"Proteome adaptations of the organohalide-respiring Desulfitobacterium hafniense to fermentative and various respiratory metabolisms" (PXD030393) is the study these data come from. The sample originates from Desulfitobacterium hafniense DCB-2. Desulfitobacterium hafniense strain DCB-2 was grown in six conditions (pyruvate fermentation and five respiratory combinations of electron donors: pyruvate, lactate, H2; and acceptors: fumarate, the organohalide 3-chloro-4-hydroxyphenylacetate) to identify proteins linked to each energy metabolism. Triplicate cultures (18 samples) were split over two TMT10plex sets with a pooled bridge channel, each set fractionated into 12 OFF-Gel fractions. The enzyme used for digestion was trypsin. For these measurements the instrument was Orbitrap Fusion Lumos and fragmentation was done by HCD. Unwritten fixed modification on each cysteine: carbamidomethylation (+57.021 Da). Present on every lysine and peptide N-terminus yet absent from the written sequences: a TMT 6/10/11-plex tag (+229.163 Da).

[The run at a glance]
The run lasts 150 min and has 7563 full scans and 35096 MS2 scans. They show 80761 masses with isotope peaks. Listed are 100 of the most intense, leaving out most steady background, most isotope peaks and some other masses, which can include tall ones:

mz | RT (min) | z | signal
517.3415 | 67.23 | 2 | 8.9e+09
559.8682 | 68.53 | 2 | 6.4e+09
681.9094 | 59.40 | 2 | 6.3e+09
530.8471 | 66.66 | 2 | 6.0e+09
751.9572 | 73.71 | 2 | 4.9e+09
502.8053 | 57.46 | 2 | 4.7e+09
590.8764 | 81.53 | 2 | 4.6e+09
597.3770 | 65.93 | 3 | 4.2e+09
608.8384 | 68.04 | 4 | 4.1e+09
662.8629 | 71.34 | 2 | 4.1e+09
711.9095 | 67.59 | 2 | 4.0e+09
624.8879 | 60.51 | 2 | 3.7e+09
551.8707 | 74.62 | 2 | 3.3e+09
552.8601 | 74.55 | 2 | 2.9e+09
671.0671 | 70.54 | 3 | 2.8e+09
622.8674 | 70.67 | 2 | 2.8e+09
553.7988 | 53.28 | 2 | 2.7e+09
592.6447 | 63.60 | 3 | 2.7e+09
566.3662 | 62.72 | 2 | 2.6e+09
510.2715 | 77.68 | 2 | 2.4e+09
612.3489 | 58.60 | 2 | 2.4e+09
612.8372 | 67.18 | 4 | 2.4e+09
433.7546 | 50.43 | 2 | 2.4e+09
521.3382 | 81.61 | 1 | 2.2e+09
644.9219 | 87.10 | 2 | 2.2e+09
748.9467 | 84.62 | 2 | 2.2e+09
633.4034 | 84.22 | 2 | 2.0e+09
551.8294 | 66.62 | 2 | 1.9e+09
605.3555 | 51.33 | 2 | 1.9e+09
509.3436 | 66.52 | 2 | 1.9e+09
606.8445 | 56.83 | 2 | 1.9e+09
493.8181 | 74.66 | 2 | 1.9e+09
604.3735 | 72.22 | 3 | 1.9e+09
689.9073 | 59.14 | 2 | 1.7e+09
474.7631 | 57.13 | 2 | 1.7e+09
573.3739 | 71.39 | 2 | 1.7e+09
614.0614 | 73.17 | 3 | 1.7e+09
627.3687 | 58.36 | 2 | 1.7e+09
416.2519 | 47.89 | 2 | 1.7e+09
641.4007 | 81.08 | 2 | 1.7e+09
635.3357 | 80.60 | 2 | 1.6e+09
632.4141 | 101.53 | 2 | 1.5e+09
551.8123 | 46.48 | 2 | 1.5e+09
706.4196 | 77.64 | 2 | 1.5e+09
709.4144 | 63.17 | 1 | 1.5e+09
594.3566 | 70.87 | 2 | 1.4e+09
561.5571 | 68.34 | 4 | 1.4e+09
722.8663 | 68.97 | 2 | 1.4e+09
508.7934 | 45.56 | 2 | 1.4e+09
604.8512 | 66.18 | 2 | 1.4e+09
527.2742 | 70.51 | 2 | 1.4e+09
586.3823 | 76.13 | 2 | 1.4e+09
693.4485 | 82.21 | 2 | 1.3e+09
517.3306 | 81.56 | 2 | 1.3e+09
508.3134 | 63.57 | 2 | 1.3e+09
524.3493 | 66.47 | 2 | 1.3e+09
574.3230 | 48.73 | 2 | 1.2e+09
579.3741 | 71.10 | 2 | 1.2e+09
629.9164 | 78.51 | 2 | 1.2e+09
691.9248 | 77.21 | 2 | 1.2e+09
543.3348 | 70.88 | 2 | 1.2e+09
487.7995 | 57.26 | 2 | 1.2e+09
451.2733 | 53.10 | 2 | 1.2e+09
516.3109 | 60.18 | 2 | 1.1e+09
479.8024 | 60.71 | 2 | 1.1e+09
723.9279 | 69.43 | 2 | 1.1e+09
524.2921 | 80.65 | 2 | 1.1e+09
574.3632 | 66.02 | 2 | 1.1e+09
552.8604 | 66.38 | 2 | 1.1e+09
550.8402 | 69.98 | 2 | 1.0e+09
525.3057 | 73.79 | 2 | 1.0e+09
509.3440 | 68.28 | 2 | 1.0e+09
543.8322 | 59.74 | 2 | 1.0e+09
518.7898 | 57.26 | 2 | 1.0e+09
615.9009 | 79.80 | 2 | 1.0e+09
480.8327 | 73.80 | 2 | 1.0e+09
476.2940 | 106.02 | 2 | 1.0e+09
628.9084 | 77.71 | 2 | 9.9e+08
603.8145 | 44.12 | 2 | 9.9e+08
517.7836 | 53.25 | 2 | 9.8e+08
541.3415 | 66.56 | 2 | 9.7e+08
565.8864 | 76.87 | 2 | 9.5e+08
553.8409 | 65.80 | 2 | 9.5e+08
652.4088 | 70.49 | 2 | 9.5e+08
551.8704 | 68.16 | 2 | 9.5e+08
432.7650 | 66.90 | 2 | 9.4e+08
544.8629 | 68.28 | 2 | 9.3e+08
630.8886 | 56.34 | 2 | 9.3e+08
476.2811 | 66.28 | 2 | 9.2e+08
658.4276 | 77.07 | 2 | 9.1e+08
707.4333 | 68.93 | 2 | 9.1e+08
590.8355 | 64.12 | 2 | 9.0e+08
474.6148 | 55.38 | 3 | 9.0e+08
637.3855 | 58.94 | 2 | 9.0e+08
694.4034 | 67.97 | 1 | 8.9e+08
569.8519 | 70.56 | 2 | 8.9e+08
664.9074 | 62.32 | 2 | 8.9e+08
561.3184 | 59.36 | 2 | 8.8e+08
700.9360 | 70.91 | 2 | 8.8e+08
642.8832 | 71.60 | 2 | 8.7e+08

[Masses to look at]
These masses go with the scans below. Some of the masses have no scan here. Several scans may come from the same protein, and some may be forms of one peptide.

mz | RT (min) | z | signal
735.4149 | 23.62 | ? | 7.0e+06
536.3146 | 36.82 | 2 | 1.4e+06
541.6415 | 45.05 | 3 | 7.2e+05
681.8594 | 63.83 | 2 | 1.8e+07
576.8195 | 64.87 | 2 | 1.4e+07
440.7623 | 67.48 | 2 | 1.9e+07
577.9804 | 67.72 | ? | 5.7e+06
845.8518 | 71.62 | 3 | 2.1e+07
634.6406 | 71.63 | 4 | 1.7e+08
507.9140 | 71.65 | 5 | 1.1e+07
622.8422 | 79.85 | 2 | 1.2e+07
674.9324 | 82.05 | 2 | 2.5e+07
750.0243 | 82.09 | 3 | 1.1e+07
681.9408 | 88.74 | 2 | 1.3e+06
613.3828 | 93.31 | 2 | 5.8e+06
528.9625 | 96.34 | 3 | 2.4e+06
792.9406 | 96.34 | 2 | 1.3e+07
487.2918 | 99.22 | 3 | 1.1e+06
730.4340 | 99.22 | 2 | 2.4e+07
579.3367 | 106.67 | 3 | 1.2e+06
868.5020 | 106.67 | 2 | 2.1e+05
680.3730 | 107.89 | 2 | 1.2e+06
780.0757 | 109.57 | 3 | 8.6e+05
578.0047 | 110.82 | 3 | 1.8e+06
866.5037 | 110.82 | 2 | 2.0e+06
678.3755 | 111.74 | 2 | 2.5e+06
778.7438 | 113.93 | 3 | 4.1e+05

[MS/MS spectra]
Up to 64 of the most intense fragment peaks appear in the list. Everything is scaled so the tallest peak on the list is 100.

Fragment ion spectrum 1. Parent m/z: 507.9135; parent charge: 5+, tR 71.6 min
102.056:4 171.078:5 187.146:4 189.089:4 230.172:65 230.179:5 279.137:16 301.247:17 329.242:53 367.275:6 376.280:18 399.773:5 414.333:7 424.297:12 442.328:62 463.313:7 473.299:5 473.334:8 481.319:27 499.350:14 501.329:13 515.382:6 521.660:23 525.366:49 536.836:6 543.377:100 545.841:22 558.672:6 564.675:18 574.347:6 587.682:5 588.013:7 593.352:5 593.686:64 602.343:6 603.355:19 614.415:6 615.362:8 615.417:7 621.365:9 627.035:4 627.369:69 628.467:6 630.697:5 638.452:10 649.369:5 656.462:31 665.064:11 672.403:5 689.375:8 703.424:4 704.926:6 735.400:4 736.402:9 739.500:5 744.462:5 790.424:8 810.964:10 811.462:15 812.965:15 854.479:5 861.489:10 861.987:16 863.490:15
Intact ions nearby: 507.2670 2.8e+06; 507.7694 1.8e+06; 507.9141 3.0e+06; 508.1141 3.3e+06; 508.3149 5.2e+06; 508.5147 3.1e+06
Matched peaks: 376.280 y1 | 367.275 y2²⁺ | 424.297 y3²⁺ | 481.319 y4²⁺ | 545.841 y5²⁺ | 603.355 y6²⁺ | 521.660 y7³⁺ | 564.675 y8³⁺ | 593.686 y9³⁺ | 627.369 y10³⁺ | 665.064 y11³⁺ | 329.242 b1 | 442.328 b2 | 543.377 b3 | 656.462 b4 | 536.836 y5-H2O²⁺ | 525.366 b3-H2O | 638.452 b4-H2O | 739.500 b5-H2O | 301.247 a1 | 414.333 a2 | 515.382 a3 | 628.467 a4 | 171.078 TS-H2O internal | 189.089 TS internal | 473.299 KD internal | 574.347 SEK internal | 602.343 EKD internal | 689.375 SEKD internal | 102.056 imm(E) | 230.172 tag ion
Match: VITLTSEKDENNKK - high, 99%

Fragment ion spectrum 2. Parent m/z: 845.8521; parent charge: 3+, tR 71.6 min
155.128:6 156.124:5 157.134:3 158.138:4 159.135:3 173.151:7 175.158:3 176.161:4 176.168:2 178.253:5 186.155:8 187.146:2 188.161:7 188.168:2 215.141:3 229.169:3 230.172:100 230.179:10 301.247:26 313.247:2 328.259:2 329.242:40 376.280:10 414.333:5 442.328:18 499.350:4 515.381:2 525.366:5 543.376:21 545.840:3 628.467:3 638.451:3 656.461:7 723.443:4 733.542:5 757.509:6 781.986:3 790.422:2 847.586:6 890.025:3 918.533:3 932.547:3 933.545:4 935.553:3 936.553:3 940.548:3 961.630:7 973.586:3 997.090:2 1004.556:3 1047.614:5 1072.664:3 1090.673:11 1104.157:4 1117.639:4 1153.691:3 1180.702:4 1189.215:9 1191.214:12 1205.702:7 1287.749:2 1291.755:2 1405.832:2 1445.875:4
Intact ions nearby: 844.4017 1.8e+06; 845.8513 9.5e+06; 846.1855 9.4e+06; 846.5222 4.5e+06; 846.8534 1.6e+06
Same neutral mass as scan 1, in a different charge state and at about the same time. Recurring here: scan 1's b1, b2, b3, b4, y1 and y5²⁺.
Matched peaks: 376.280 y1 | 733.542 y2 | 847.586 y3 | 961.630 y4 | 1090.673 y5 | 545.840 y5²⁺ | 1205.702 y6 | 781.986 y7²⁺ | 890.025 y9²⁺ | 940.548 y10²⁺ | 997.090 y11²⁺ | 1047.614 y12²⁺ | 1104.157 y13²⁺ | 329.242 b1 | 442.328 b2 | 543.376 b3 | 656.461 b4 | 757.509 b5 | 973.586 b7 | 1445.875 b9 | 723.443 b9²⁺ | 1072.664 y5-H2O | 525.366 b3-H2O | 638.451 b4-H2O | 301.247 a1 | 414.333 a2 | 515.381 a3 | 628.467 a4 | 187.146 IT-CO internal | 215.141 IT internal | 230.172 tag ion
Match: VITLTSEKDENNKK - high, 99%

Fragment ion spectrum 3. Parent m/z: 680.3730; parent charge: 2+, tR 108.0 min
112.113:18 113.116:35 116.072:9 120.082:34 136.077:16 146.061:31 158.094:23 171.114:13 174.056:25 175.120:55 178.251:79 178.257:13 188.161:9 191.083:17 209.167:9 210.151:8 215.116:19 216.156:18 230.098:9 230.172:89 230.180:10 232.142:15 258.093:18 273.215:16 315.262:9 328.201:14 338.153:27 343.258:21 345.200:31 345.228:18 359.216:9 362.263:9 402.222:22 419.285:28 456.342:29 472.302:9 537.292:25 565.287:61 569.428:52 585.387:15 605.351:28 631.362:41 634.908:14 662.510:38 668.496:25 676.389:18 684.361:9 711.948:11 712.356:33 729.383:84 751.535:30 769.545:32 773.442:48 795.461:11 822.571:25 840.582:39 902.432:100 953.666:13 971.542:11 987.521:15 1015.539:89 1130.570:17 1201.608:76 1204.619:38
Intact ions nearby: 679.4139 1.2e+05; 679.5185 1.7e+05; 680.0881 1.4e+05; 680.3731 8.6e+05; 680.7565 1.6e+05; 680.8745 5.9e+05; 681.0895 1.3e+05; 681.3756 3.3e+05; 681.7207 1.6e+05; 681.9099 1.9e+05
Matched peaks: 175.120 y1 | 232.142 y2 | 345.228 y3 | 795.461 y6 | 1015.539 y8 | 345.200 b1 | 402.222 b2 | 565.287 b3 | 712.356 b4 | 902.432 b5 | 158.094 y1-NH3 | 215.116 y2-NH3 | 328.201 y3-NH3 | 631.362 y5-NH3 | 537.292 a3 | 684.361 a4 | 120.082 imm(F) | 136.077 imm(Y) | 230.172 tag ion
Match: DGYFW(+3.99)ILGR - fairly high, 90%

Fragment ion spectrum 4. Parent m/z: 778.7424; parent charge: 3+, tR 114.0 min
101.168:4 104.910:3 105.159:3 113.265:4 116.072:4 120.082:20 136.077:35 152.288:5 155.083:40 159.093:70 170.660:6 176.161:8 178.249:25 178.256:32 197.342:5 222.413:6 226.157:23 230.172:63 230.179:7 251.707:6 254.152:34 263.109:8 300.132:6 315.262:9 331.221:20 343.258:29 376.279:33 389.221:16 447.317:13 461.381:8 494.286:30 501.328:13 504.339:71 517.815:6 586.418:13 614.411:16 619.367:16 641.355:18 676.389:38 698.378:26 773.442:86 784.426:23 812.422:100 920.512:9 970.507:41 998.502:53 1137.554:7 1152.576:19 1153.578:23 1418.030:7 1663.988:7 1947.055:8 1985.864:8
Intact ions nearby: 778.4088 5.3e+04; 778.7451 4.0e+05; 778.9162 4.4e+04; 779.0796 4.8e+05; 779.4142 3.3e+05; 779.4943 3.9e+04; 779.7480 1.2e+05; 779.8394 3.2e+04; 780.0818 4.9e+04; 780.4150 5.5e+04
Matched peaks: 376.279 y1 | 447.317 y2 | 504.339 y3 | 619.367 y4 | 676.389 y5 | 773.442 y6 | 920.512 y7 | 331.221 b1 | 494.286 b2 | 641.355 b3 | 698.378 b4 | 812.422 b5 | 998.502 b6 | 1152.576 b8 | 784.426 a5 | 970.507 a6 | 155.083 PG internal | 254.152 PGV internal | 120.082 imm(F) | 136.077 imm(Y) | 159.093 imm(W) | 230.172 tag ion | 1153.578 b8+i
Match: TYFGNWPGVYFPGDGAK - high, 99%

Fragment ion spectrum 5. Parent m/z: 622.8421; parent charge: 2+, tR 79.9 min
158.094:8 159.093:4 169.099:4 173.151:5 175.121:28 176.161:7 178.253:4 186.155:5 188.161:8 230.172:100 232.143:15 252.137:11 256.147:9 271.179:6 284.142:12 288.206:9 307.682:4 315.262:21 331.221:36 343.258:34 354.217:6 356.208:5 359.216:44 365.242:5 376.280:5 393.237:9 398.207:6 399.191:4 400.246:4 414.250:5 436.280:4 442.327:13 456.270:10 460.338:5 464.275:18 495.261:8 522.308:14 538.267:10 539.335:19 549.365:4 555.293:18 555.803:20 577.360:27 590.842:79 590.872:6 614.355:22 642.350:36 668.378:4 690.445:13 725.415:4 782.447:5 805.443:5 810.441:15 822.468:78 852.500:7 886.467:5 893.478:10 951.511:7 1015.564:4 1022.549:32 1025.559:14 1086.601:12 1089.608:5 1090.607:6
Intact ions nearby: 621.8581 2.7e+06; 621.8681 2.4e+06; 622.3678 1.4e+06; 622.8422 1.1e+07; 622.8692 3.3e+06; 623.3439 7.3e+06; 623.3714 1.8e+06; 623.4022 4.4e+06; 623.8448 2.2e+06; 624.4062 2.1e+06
Matched peaks: 175.121 y1 | 288.206 y2 | 886.467 y7 | 359.216 b1 | 456.270 b2 | 642.350 b3 | 810.441 b5 | 158.094 y1-NH3 | 271.179 y2-NH3 | 539.335 y5-CH4SO | 725.415 y6-CH4SO | 822.468 y7-CH4SO | 893.478 b6-CH4SO | 331.221 a1 | 614.355 a3 | 782.447 a5 | 590.842 prec-CH4SO²⁺ | 159.093 imm(W) | 230.172 tag ion
Match: EPWPAM(+15.99)LR - high, 99%
Likely also present: YALIPPEGR (2+), giving 232.143 y2 | 464.275 b2 | 555.293 y5 | 577.360 b3 | 668.378 y6 | 690.445 b4 | 852.500 y8

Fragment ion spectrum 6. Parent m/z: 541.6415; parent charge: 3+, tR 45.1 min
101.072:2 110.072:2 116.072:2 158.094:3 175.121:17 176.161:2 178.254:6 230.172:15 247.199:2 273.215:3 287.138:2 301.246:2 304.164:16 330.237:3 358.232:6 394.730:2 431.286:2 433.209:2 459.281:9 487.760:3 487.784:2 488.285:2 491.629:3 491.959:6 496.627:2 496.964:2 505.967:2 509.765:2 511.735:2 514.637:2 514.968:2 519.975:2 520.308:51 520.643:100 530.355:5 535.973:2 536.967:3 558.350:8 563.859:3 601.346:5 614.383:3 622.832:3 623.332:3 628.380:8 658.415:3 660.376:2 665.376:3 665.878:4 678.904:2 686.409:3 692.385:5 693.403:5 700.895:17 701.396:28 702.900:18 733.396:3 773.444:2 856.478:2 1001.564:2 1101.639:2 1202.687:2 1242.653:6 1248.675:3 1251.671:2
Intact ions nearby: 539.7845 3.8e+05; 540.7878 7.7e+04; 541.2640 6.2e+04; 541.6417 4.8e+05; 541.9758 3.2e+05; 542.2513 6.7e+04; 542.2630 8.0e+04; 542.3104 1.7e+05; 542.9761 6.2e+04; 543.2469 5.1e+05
Matched peaks: 175.121 y1 | 304.164 y2 | 433.209 y3 | 358.232 b1 | 459.281 b2 | 558.350 b3 | 686.409 b4 | 660.376 b7²⁺ | 158.094 y1-NH3 | 287.138 y2-NH3 | 773.444 y4-NH3 | 1001.564 y6-CH4SO | 330.237 a1 | 431.286 a2 | 530.355 a3 | 658.415 a4 | 520.308 prec-CH4SO³⁺ | 101.072 imm(Q) | 230.172 tag ion
Match: QTVQM(+15.99)KEER - fairly high, 95%

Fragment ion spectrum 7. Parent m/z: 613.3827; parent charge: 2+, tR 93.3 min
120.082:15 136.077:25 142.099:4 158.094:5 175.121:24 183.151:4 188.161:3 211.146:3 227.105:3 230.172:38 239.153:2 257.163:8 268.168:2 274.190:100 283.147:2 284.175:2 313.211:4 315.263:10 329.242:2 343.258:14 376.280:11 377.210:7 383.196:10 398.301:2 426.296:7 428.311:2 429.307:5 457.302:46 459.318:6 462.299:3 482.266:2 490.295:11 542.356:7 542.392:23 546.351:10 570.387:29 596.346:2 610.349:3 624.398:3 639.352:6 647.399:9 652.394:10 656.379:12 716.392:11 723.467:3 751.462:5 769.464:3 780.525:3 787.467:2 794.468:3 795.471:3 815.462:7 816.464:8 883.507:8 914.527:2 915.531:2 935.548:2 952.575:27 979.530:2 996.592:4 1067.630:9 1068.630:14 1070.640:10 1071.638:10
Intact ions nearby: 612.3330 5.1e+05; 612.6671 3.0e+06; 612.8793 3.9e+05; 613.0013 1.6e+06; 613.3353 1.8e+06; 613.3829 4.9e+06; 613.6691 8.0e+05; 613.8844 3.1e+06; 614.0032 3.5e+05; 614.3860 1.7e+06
Matched peaks: 175.121 y1 | 274.190 y2 | 656.379 y6 | 769.464 y7 | 883.507 y8 | 343.258 b1 | 457.302 b2 | 570.387 b3 | 780.525 b5 | 952.575 b7 | 158.094 y1-NH3 | 257.163 y2-NH3 | 639.352 y6-NH3 | 935.548 b7-NH3 | 315.263 a1 | 429.307 a2 | 542.392 a3 | 183.151 IP-CO internal | 211.146 IP internal | 268.168 PLG internal | 383.196 PLGD internal | 482.266 PLGDV internal | 230.172 tag ion
Match: LNIPLGDVR - high, 99%

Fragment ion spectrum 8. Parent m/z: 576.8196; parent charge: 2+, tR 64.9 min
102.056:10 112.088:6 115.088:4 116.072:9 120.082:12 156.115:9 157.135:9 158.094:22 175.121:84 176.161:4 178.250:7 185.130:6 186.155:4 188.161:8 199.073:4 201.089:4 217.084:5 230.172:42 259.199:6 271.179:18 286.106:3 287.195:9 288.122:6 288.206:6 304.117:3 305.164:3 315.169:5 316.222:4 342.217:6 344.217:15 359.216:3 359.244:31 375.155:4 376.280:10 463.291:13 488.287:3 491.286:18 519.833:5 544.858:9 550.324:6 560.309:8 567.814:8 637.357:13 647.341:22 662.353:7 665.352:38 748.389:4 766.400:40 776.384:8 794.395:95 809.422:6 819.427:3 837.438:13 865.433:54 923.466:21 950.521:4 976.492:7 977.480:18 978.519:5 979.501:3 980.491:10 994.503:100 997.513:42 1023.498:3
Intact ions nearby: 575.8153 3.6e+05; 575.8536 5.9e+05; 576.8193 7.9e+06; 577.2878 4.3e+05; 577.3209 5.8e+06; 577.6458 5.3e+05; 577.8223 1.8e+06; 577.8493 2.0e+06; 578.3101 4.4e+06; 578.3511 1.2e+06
Matched peaks: 175.121 y1 | 288.206 y2 | 359.244 y3 | 488.287 y4 | 662.353 y6 | 809.422 y7 | 287.195 b1 | 344.217 b2 | 491.286 b3 | 665.352 b5 | 794.395 b6 | 865.433 b7 | 978.519 b8 | 158.094 y1-NH3 | 271.179 y2-NH3 | 342.217 y3-NH3 | 560.309 b4-H2O | 647.341 b5-H2O | 776.384 b6-H2O | 259.199 a1 | 316.222 a2 | 463.291 a3 | 637.357 a5 | 766.400 a6 | 837.438 a7 | 950.521 a8 | 567.814 prec-H2O²⁺ | 157.135 AL-CO internal | 185.130 AL internal | 199.073 SE-H2O internal | 201.089 EA internal | 217.084 SE internal | 286.106 SSE-H2O internal | 288.122 SEA internal | 304.117 SSE internal | 375.155 SSEA internal | 102.056 imm(E) | 112.088 imm(R-NH3) | 120.082 imm(F) | 230.172 tag ion
Match: GGFSSEALR - high, 99%

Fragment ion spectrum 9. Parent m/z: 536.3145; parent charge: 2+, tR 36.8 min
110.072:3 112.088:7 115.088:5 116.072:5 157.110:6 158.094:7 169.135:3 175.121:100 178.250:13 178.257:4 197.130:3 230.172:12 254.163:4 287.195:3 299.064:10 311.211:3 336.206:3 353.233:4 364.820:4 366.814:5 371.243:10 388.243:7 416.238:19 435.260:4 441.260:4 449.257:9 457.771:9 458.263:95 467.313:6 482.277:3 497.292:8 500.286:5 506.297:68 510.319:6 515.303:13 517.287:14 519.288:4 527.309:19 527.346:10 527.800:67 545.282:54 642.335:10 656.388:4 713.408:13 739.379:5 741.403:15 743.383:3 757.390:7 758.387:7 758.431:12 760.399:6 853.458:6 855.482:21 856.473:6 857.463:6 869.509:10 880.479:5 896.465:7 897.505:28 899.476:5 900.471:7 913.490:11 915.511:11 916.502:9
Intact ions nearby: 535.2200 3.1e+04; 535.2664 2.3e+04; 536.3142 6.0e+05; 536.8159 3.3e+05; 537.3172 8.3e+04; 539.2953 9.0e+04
Matched peaks: 175.121 y1 | 527.346 y4 | 656.388 y5 | 287.195 b1 | 416.238 b2 | 545.282 b3 | 642.335 b4 | 741.403 b5 | 897.505 b6 | 449.257 b6²⁺ | 157.110 y1-H2O | 158.094 y1-NH3 | 510.319 y4-NH3 | 880.479 b6-NH3 | 388.243 a2 | 517.287 a3 | 713.408 a5 | 869.509 a6 | 527.309 prec-H2O²⁺ | 527.800 prec-NH3²⁺ | 169.135 PV-CO internal | 197.130 PV internal | 353.233 PVR internal | 482.277 EPVR internal | 112.088 imm(R-NH3) | 230.172 tag ion
Match: GEEPVRR - high, 99%

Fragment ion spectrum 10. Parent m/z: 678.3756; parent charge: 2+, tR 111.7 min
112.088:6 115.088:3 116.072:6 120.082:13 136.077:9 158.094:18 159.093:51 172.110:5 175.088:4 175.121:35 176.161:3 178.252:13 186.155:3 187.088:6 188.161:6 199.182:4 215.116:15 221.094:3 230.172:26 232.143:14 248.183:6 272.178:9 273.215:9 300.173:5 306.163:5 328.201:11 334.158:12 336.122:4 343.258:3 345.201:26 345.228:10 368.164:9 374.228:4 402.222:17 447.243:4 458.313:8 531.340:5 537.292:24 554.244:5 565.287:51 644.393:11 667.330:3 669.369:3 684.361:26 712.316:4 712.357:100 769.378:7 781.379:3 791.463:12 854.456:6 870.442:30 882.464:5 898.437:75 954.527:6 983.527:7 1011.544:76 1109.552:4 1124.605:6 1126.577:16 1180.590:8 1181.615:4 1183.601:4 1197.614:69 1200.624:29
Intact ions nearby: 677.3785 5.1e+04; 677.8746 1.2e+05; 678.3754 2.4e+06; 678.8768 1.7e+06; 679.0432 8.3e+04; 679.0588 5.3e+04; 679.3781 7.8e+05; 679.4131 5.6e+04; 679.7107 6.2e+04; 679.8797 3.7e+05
Relative to scan 3, this peptide measures about 3.99 Da lighter. Shared peaks include that scan's b1, b2, b3, b4, y1, y2 and y3. Shifted by that mass: scan 3's b5 to 898.437, y6 to 791.463, y8 to 1011.544.
Matched peaks: 175.121 y1 | 232.143 y2 | 345.228 y3 | 458.313 y4 | 644.393 y5 | 791.463 y6 | 954.527 y7 | 1011.544 y8 | 345.201 b1 | 402.222 b2 | 565.287 b3 | 712.357 b4 | 898.437 b5 | 1124.605 b7 | 158.094 y1-NH3 | 215.116 y2-NH3 | 328.201 y3-NH3 | 374.228 a2 | 537.292 a3 | 684.361 a4 | 870.442 a5 | 669.369 prec-H2O²⁺ | 221.094 GY internal | 272.178 WI-CO internal | 300.173 WI internal | 306.163 FW-CO internal | 334.158 FW internal | 368.164 GYF internal | 447.243 FWI internal | 554.244 GYFW internal | 112.088 imm(R-NH3) | 120.082 imm(F) | 136.077 imm(Y) | 159.093 imm(W) | 230.172 tag ion
Match: DGYFWILGR - high, 99%

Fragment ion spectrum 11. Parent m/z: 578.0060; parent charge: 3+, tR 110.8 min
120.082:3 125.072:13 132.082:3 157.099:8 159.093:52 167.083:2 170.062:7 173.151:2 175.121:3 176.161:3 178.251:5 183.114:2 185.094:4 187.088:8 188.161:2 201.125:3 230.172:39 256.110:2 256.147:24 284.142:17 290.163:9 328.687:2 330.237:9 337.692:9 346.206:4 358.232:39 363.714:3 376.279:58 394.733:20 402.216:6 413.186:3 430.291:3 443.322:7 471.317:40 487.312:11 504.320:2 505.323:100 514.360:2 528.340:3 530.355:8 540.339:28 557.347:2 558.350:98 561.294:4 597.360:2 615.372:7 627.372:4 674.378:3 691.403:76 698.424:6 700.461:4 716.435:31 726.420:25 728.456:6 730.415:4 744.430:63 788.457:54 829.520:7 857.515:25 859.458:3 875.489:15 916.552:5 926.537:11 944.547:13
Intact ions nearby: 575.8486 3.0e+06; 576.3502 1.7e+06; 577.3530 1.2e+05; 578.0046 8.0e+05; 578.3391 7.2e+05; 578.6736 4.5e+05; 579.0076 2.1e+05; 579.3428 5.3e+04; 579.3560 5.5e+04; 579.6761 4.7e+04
Matched peaks: 376.279 y1 | 505.323 y2 | 691.403 y3 | 346.206 y3²⁺ | 788.457 y4 | 394.733 y4²⁺ | 875.489 y5 | 358.232 b1 | 471.317 b2 | 558.350 b3 | 744.430 b4 | 857.515 b5 | 944.547 b6 | 487.312 y2-H2O | 674.378 y3-NH3 | 337.692 y3-NH3²⁺ | 540.339 b3-H2O | 726.420 b4-H2O | 926.537 b6-H2O | 330.237 a1 | 443.322 a2 | 530.355 a3 | 716.435 a4 | 829.520 a5 | 916.552 a6 | 157.099 SP-CO internal | 167.083 SP-H2O internal | 183.114 LS-H2O internal | 185.094 SP internal | 201.125 LS internal | 256.147 PW-CO internal | 284.142 PW internal | 413.186 PWE internal | 159.093 imm(W) | 230.172 tag ion
Match: QLSWLSPWEK - high, 99%

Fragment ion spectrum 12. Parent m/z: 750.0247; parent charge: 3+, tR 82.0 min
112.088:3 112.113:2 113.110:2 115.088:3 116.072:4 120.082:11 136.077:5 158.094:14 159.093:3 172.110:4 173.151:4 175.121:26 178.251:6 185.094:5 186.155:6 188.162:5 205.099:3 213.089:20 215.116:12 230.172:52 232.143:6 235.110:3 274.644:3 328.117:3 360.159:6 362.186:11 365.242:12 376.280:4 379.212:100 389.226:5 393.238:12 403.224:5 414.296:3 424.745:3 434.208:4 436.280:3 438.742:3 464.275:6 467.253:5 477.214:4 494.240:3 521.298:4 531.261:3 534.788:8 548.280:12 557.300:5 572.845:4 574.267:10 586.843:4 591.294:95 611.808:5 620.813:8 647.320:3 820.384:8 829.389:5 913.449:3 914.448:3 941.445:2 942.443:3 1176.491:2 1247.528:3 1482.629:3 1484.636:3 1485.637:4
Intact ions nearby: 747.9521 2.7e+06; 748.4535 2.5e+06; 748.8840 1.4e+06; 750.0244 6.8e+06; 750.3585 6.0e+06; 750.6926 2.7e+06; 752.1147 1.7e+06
Matched peaks: none
Match: no confident match

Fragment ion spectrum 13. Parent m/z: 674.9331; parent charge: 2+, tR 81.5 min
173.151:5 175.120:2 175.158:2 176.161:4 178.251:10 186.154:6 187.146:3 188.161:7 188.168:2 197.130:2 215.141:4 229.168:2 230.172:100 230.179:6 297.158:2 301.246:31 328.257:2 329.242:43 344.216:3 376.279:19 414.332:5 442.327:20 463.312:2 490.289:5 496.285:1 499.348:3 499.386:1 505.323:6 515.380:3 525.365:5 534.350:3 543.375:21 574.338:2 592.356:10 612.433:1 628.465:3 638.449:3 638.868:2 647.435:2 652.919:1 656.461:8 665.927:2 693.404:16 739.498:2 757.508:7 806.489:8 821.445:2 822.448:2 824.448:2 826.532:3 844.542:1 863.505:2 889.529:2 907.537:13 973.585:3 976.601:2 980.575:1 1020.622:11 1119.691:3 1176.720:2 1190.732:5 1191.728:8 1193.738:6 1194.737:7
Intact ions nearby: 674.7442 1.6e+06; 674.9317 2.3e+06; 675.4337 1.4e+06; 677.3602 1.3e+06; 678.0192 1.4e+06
Relative to scan 1, the neutral mass is about 1186.68 Da lighter. The peaks in common include scan 1's b1, b2, b3, b4 and y1.
Matched peaks: 376.279 y1 | 505.323 y2 | 592.356 y3 | 693.404 y4 | 806.489 y5 | 907.537 y6 | 1020.622 y7 | 329.242 b1 | 442.327 b2 | 543.375 b3 | 656.461 b4 | 757.508 b5 | 844.542 b6 | 973.585 b7 | 889.529 y6-H2O | 525.365 b3-H2O | 638.449 b4-H2O | 739.498 b5-H2O | 826.532 b6-H2O | 301.246 a1 | 414.332 a2 | 515.380 a3 | 628.465 a4 | 665.927 prec-H2O²⁺ | 187.146 IT-CO internal | 197.130 IT-H2O internal | 215.141 IT internal | 230.172 tag ion
Match: VITLTSEK - high, 99%

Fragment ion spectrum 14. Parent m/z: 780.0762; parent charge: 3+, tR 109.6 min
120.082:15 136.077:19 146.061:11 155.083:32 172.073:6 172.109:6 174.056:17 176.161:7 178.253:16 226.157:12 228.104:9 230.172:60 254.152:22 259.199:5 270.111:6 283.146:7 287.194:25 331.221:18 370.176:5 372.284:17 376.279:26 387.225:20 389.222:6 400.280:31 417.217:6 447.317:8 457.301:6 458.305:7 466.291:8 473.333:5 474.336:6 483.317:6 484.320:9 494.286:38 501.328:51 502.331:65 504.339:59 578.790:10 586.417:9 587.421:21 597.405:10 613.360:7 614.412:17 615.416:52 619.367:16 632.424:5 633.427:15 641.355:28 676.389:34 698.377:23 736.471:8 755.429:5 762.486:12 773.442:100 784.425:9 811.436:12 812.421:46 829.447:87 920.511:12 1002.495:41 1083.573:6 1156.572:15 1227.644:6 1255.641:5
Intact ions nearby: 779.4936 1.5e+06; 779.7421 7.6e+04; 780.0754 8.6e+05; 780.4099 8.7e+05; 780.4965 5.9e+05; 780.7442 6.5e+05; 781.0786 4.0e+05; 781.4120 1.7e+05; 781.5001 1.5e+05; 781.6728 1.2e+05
Relative to scan 4, this peptide measures about 4.00 Da heavier. Shared peaks include that scan's b5, y1, y2, y3, y4, y5, y6 and y7. Shifted by that mass: scan 4's b6 to 1002.495, b8 to 1156.572.
Matched peaks: 376.279 y1 | 447.317 y2 | 504.339 y3 | 619.367 y4 | 676.389 y5 | 773.442 y6 | 387.225 y6²⁺ | 920.511 y7 | 1083.573 y8 | 331.221 b1 | 494.286 b2 | 641.355 b3 | 698.377 b4 | 812.421 b5 | 1002.495 b6 | 1156.572 b8 | 1255.641 b9 | 755.429 y6-H2O | 466.291 a2 | 613.360 a3 | 784.425 a5 | 1227.644 a9 | 155.083 PG internal | 172.073 GN internal | 254.152 PGV internal | 270.111 PGD internal | 417.217 PGVY internal | 120.082 imm(F) | 136.077 imm(Y) | 230.172 tag ion
Match: TYFGNW(+3.99)PGVYFPGDGAK - fairly high, 90%

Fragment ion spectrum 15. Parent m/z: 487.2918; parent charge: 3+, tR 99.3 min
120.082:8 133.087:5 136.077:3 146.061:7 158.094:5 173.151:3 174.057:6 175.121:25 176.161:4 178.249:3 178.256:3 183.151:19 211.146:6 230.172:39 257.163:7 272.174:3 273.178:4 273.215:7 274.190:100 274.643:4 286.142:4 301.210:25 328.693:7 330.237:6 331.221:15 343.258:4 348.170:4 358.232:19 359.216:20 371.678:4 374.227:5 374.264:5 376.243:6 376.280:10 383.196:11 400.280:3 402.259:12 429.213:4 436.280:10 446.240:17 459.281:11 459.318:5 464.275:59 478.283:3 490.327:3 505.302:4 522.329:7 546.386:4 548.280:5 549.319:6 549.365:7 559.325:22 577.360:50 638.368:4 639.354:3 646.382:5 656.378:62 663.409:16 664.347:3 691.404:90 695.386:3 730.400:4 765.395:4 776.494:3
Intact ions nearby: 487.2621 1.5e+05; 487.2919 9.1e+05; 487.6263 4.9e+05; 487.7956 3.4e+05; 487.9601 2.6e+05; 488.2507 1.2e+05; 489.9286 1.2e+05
Relative to scan 7, this peptide measures about 234.10 Da heavier. Shared peaks include that scan's y1, y2 and y6. Shifted by that mass: that scan's b1 to 577.360 (b3 here), b2 to 691.404 (b4 here).
Matched peaks: 175.121 y1 | 274.190 y2 | 446.240 y4 | 559.325 y5 | 656.378 y6 | 328.693 y6²⁺ | 301.210 b1 | 464.275 b2 | 577.360 b3 | 691.404 b4 | 158.094 y1-NH3 | 257.163 y2-NH3 | 429.213 y4-NH3 | 638.368 y6-H2O | 639.354 y6-NH3 | 273.215 a1 | 436.280 a2 | 549.365 a3 | 663.409 a4 | 183.151 IP-CO internal | 211.146 IP internal | 286.142 LGD internal | 383.196 PLGD internal | 136.077 imm(Y) | 230.172 tag ion
Match: AYLNIPLGDVR - high, 99%

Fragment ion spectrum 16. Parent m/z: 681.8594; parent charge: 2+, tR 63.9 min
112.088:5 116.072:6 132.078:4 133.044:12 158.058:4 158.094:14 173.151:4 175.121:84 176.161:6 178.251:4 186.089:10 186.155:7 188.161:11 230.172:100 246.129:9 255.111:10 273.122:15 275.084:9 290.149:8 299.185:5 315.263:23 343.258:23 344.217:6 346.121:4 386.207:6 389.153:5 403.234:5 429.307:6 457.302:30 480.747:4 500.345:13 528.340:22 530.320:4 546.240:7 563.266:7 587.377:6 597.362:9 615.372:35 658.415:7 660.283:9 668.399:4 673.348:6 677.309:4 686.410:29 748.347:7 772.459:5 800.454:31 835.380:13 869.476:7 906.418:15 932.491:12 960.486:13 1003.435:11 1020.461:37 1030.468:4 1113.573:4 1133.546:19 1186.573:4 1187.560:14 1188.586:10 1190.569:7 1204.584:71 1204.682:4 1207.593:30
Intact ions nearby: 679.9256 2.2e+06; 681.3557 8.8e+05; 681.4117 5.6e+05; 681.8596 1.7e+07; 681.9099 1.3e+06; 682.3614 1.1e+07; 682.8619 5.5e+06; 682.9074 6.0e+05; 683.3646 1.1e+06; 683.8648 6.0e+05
Matched peaks: 175.121 y1 | 290.149 y2 | 403.234 y3 | 563.266 y4 | 677.309 y5 | 748.347 y6 | 835.380 y7 | 906.418 y8 | 1020.461 y9 | 343.258 b1 | 457.302 b2 | 528.340 b3 | 615.372 b4 | 686.410 b5 | 800.454 b6 | 960.486 b7 | 158.094 y1-NH3 | 273.122 y2-NH3 | 386.207 y3-NH3 | 546.240 y4-NH3 | 660.283 y5-NH3 | 1003.435 y9-NH3 | 597.362 b4-H2O | 668.399 b5-H2O | 315.263 a1 | 429.307 a2 | 500.345 a3 | 587.377 a4 | 658.415 a5 | 772.459 a6 | 932.491 a7 | 673.348 prec-NH3²⁺ | 186.089 NA internal | 275.084 NC internal | 346.121 ANC internal | 389.153 CLD internal | 112.088 imm(R-NH3) | 133.044 imm(C(cam)) | 230.172 tag ion
Match: LNASANCLDR - high, 99%

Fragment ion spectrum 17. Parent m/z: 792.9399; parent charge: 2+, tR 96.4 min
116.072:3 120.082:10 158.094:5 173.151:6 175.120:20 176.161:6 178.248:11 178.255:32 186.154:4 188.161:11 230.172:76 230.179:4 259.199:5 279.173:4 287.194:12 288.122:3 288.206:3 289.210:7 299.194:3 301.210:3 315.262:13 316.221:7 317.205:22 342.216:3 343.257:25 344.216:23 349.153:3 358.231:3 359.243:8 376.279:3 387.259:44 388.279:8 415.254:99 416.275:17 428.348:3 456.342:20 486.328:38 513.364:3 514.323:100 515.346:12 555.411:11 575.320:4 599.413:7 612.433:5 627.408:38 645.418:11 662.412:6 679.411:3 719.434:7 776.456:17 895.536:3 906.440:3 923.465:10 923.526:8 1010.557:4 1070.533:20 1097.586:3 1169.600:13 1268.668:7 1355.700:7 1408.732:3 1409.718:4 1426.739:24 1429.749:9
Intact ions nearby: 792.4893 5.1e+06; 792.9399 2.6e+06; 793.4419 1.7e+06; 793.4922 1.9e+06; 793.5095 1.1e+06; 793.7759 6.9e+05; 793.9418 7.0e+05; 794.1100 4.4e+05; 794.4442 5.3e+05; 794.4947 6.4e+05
Compared with scan 8, the neutral mass is about 432.24 Da heavier. The peaks in common include scan 8's y1, y2 and y3. Shifted by that mass: scan 8's b1 to 719.434 (b5 here), b2 to 776.456 (b6 here), b3 to 923.526 (b7 here), b5 to 1097.586 (b9 here).
Matched peaks: 175.120 y1 | 288.206 y2 | 359.243 y3 | 575.320 y5 | 923.465 y9 | 1070.533 y10 | 1169.600 y11 | 1268.668 y12 | 317.205 b1 | 416.275 b2 | 515.346 b3 | 662.412 b4 | 719.434 b5 | 776.456 b6 | 923.526 b7 | 1010.557 b8 | 1097.586 b9 | 158.094 y1-NH3 | 342.216 y3-NH3 | 906.440 y9-NH3 | 289.210 a1 | 388.279 a2 | 895.536 a7 | 288.122 SEA internal | 349.153 GGFS internal | 120.082 imm(F) | 230.172 tag ion
Match: SVVFGGFSSEALR - high, 99%

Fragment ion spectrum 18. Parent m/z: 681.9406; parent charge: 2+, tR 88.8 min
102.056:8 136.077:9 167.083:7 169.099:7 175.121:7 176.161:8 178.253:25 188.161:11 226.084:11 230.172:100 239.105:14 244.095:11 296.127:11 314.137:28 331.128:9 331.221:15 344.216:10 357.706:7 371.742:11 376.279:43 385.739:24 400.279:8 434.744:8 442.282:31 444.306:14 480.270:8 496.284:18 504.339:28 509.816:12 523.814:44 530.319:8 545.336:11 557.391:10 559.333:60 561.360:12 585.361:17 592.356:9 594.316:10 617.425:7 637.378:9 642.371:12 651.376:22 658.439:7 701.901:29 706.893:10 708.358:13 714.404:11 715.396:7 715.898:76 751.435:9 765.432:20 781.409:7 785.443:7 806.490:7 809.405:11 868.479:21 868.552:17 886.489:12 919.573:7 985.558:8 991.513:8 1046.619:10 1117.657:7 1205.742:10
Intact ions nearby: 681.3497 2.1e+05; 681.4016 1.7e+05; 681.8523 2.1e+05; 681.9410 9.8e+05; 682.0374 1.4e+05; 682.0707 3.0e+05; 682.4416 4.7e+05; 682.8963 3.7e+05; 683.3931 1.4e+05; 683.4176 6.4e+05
Matched peaks: 376.279 y1 | 592.356 y3 | 806.490 y5 | 919.573 y6 | 331.221 b1 | 444.306 b2 | 557.391 b3 | 658.439 b4 | 344.216 y4-H2O²⁺ | 102.056 imm(E) | 230.172 tag ion
Match: TILTLSEK - fairly high, 90%

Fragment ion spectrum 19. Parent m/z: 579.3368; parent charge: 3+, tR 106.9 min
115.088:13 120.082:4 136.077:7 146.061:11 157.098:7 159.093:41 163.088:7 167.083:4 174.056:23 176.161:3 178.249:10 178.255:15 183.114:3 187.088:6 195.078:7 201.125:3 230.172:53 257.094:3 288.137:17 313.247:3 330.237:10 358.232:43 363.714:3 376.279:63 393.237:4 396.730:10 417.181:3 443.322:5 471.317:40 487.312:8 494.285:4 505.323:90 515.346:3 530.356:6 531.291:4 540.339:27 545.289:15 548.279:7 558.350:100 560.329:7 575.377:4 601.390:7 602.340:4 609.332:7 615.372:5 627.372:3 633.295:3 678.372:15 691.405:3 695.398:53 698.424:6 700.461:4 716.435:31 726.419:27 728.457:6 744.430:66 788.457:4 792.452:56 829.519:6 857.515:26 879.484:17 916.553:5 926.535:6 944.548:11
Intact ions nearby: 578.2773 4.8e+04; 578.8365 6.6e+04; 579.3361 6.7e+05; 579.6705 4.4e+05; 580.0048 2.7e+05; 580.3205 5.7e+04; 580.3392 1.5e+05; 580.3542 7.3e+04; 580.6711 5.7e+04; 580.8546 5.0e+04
Compared with scan 11, the neutral mass is about 3.99 Da heavier. The peaks in common include that scan's b1, b2, b3, b4, b5, b6, y1 and y2. Shifted by that mass, divided by the ion's charge: scan 11's y3 to 695.398, y4 to 792.452, y4²⁺ to 396.730, y5 to 879.484.
Matched peaks: 376.279 y1 | 505.323 y2 | 695.398 y3 | 792.452 y4 | 396.730 y4²⁺ | 879.484 y5 | 358.232 b1 | 471.317 b2 | 558.350 b3 | 744.430 b4 | 857.515 b5 | 944.548 b6 | 487.312 y2-H2O | 678.372 y3-NH3 | 540.339 b3-H2O | 726.419 b4-H2O | 926.535 b6-H2O | 330.237 a1 | 443.322 a2 | 530.356 a3 | 716.435 a4 | 829.519 a5 | 916.553 a6 | 183.114 LS-H2O internal | 201.125 LS internal | 288.137 PW(+3.99) internal | 417.181 PW(+3.99)E internal | 159.093 imm(W) | 230.172 tag ion
Match: QLSWLSPW(+3.99)EK - fairly high, 90%

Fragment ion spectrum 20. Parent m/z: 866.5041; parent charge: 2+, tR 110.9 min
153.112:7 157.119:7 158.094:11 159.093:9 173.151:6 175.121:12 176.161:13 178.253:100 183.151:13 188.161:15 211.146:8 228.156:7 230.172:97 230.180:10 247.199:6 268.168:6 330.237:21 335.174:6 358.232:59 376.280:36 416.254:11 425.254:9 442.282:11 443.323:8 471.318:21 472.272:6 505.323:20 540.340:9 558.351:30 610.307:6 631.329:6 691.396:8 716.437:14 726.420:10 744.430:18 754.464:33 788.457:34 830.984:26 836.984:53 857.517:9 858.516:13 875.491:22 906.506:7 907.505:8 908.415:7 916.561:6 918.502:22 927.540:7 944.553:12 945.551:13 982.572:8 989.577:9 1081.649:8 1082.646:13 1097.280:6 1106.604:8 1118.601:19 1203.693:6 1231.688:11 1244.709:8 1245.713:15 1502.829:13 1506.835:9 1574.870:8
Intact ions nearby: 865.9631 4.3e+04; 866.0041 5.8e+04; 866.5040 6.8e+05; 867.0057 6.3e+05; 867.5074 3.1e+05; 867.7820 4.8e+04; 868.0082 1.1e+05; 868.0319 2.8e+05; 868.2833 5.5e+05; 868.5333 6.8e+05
The same neutral mass as scan 11, at another charge and at about the same time. Shared peaks include scan 11's b3, b4, b5, b6, y1, y2, y4 and y5.
Matched peaks: 376.280 y1 | 505.323 y2 | 788.457 y4 | 875.491 y5 | 358.232 b1 | 471.318 b2 | 558.351 b3 | 744.430 b4 | 857.517 b5 | 944.553 b6 | 540.340 b3-H2O | 726.420 b4-H2O | 330.237 a1 | 443.323 a2 | 716.437 a4 | 916.561 a6 | 159.093 imm(W) | 230.172 tag ion | 945.551 b6+i
Match: QLSWLSPWEK - high, 99%

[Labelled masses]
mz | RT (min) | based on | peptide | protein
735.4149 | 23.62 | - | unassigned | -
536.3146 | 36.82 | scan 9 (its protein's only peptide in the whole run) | GEEPVRR | Metal dependent phosphohydrolase (B8FU78) (rests on one peptide)
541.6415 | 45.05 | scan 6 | QTVQM(+15.99)KEER | acsA
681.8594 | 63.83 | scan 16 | LNASANCLDR | acsA
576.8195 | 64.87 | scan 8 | GGFSSEALR | acsA
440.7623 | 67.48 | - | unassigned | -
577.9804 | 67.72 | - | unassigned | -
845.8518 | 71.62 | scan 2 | VITLTSEKDENNKK | 4Fe-4S ferredoxin iron-sulfur binding domain protein (B8FRK2)
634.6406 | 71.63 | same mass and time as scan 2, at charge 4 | VITLTSEKDENNKK | 4Fe-4S ferredoxin iron-sulfur binding domain protein (B8FRK2)
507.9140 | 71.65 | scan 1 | VITLTSEKDENNKK | 4Fe-4S ferredoxin iron-sulfur binding domain protein (B8FRK2)
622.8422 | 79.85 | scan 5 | EPWPAM(+15.99)LR | acsA
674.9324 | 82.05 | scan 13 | VITLTSEK | 4Fe-4S ferredoxin iron-sulfur binding domain protein (B8FRK2)
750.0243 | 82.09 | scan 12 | unassigned | -
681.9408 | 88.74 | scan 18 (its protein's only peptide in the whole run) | TILTLSEK | Transcriptional regulator, LysR family (B8FRJ2) (rests on one peptide)
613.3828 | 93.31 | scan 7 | LNIPLGDVR | Radical SAM domain protein (B8G2L8)
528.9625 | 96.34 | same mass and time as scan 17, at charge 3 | SVVFGGFSSEALR | acsA
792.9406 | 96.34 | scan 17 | SVVFGGFSSEALR | acsA
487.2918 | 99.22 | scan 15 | AYLNIPLGDVR | Radical SAM domain protein (B8G2L8)
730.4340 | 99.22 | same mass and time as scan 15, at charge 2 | AYLNIPLGDVR | Radical SAM domain protein (B8G2L8)
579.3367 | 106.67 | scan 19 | QLSWLSPW(+3.99)EK | acsA
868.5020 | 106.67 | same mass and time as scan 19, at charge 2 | QLSWLSPW(+3.99)EK | acsA
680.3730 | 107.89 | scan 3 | DGYFW(+3.99)ILGR | acsA
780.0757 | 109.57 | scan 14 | TYFGNW(+3.99)PGVYFPGDGAK | acsA
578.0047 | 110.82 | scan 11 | QLSWLSPWEK | acsA
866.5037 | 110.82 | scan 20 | QLSWLSPWEK | acsA
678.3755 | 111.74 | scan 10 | DGYFWILGR | acsA
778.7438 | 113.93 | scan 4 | TYFGNWPGVYFPGDGAK | acsA

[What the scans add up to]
- Scans 1, 2 and 13: 2 peptides of 4Fe-4S ferredoxin iron-sulfur binding domain protein (Dhaf_3746, B8FRK2). These scans cover residues 62-75 of its 135 residues.
- Scans 3, 4, 5, 6, 8, 10, 11, 14, 16, 17, 19 and 20: 8 peptides of Acetyl-coenzyme A synthetase (acsA, B8FTY5). These scans cover residues 49-58, 75-84, 160-172, 223-231, 466-473, 485-501 and 505-513 of its 643 residues.
- Scans 7 and 15: 2 peptides of Radical SAM domain protein (Dhaf_3350, B8G2L8). These scans cover residues 256-266 of its 332 residues.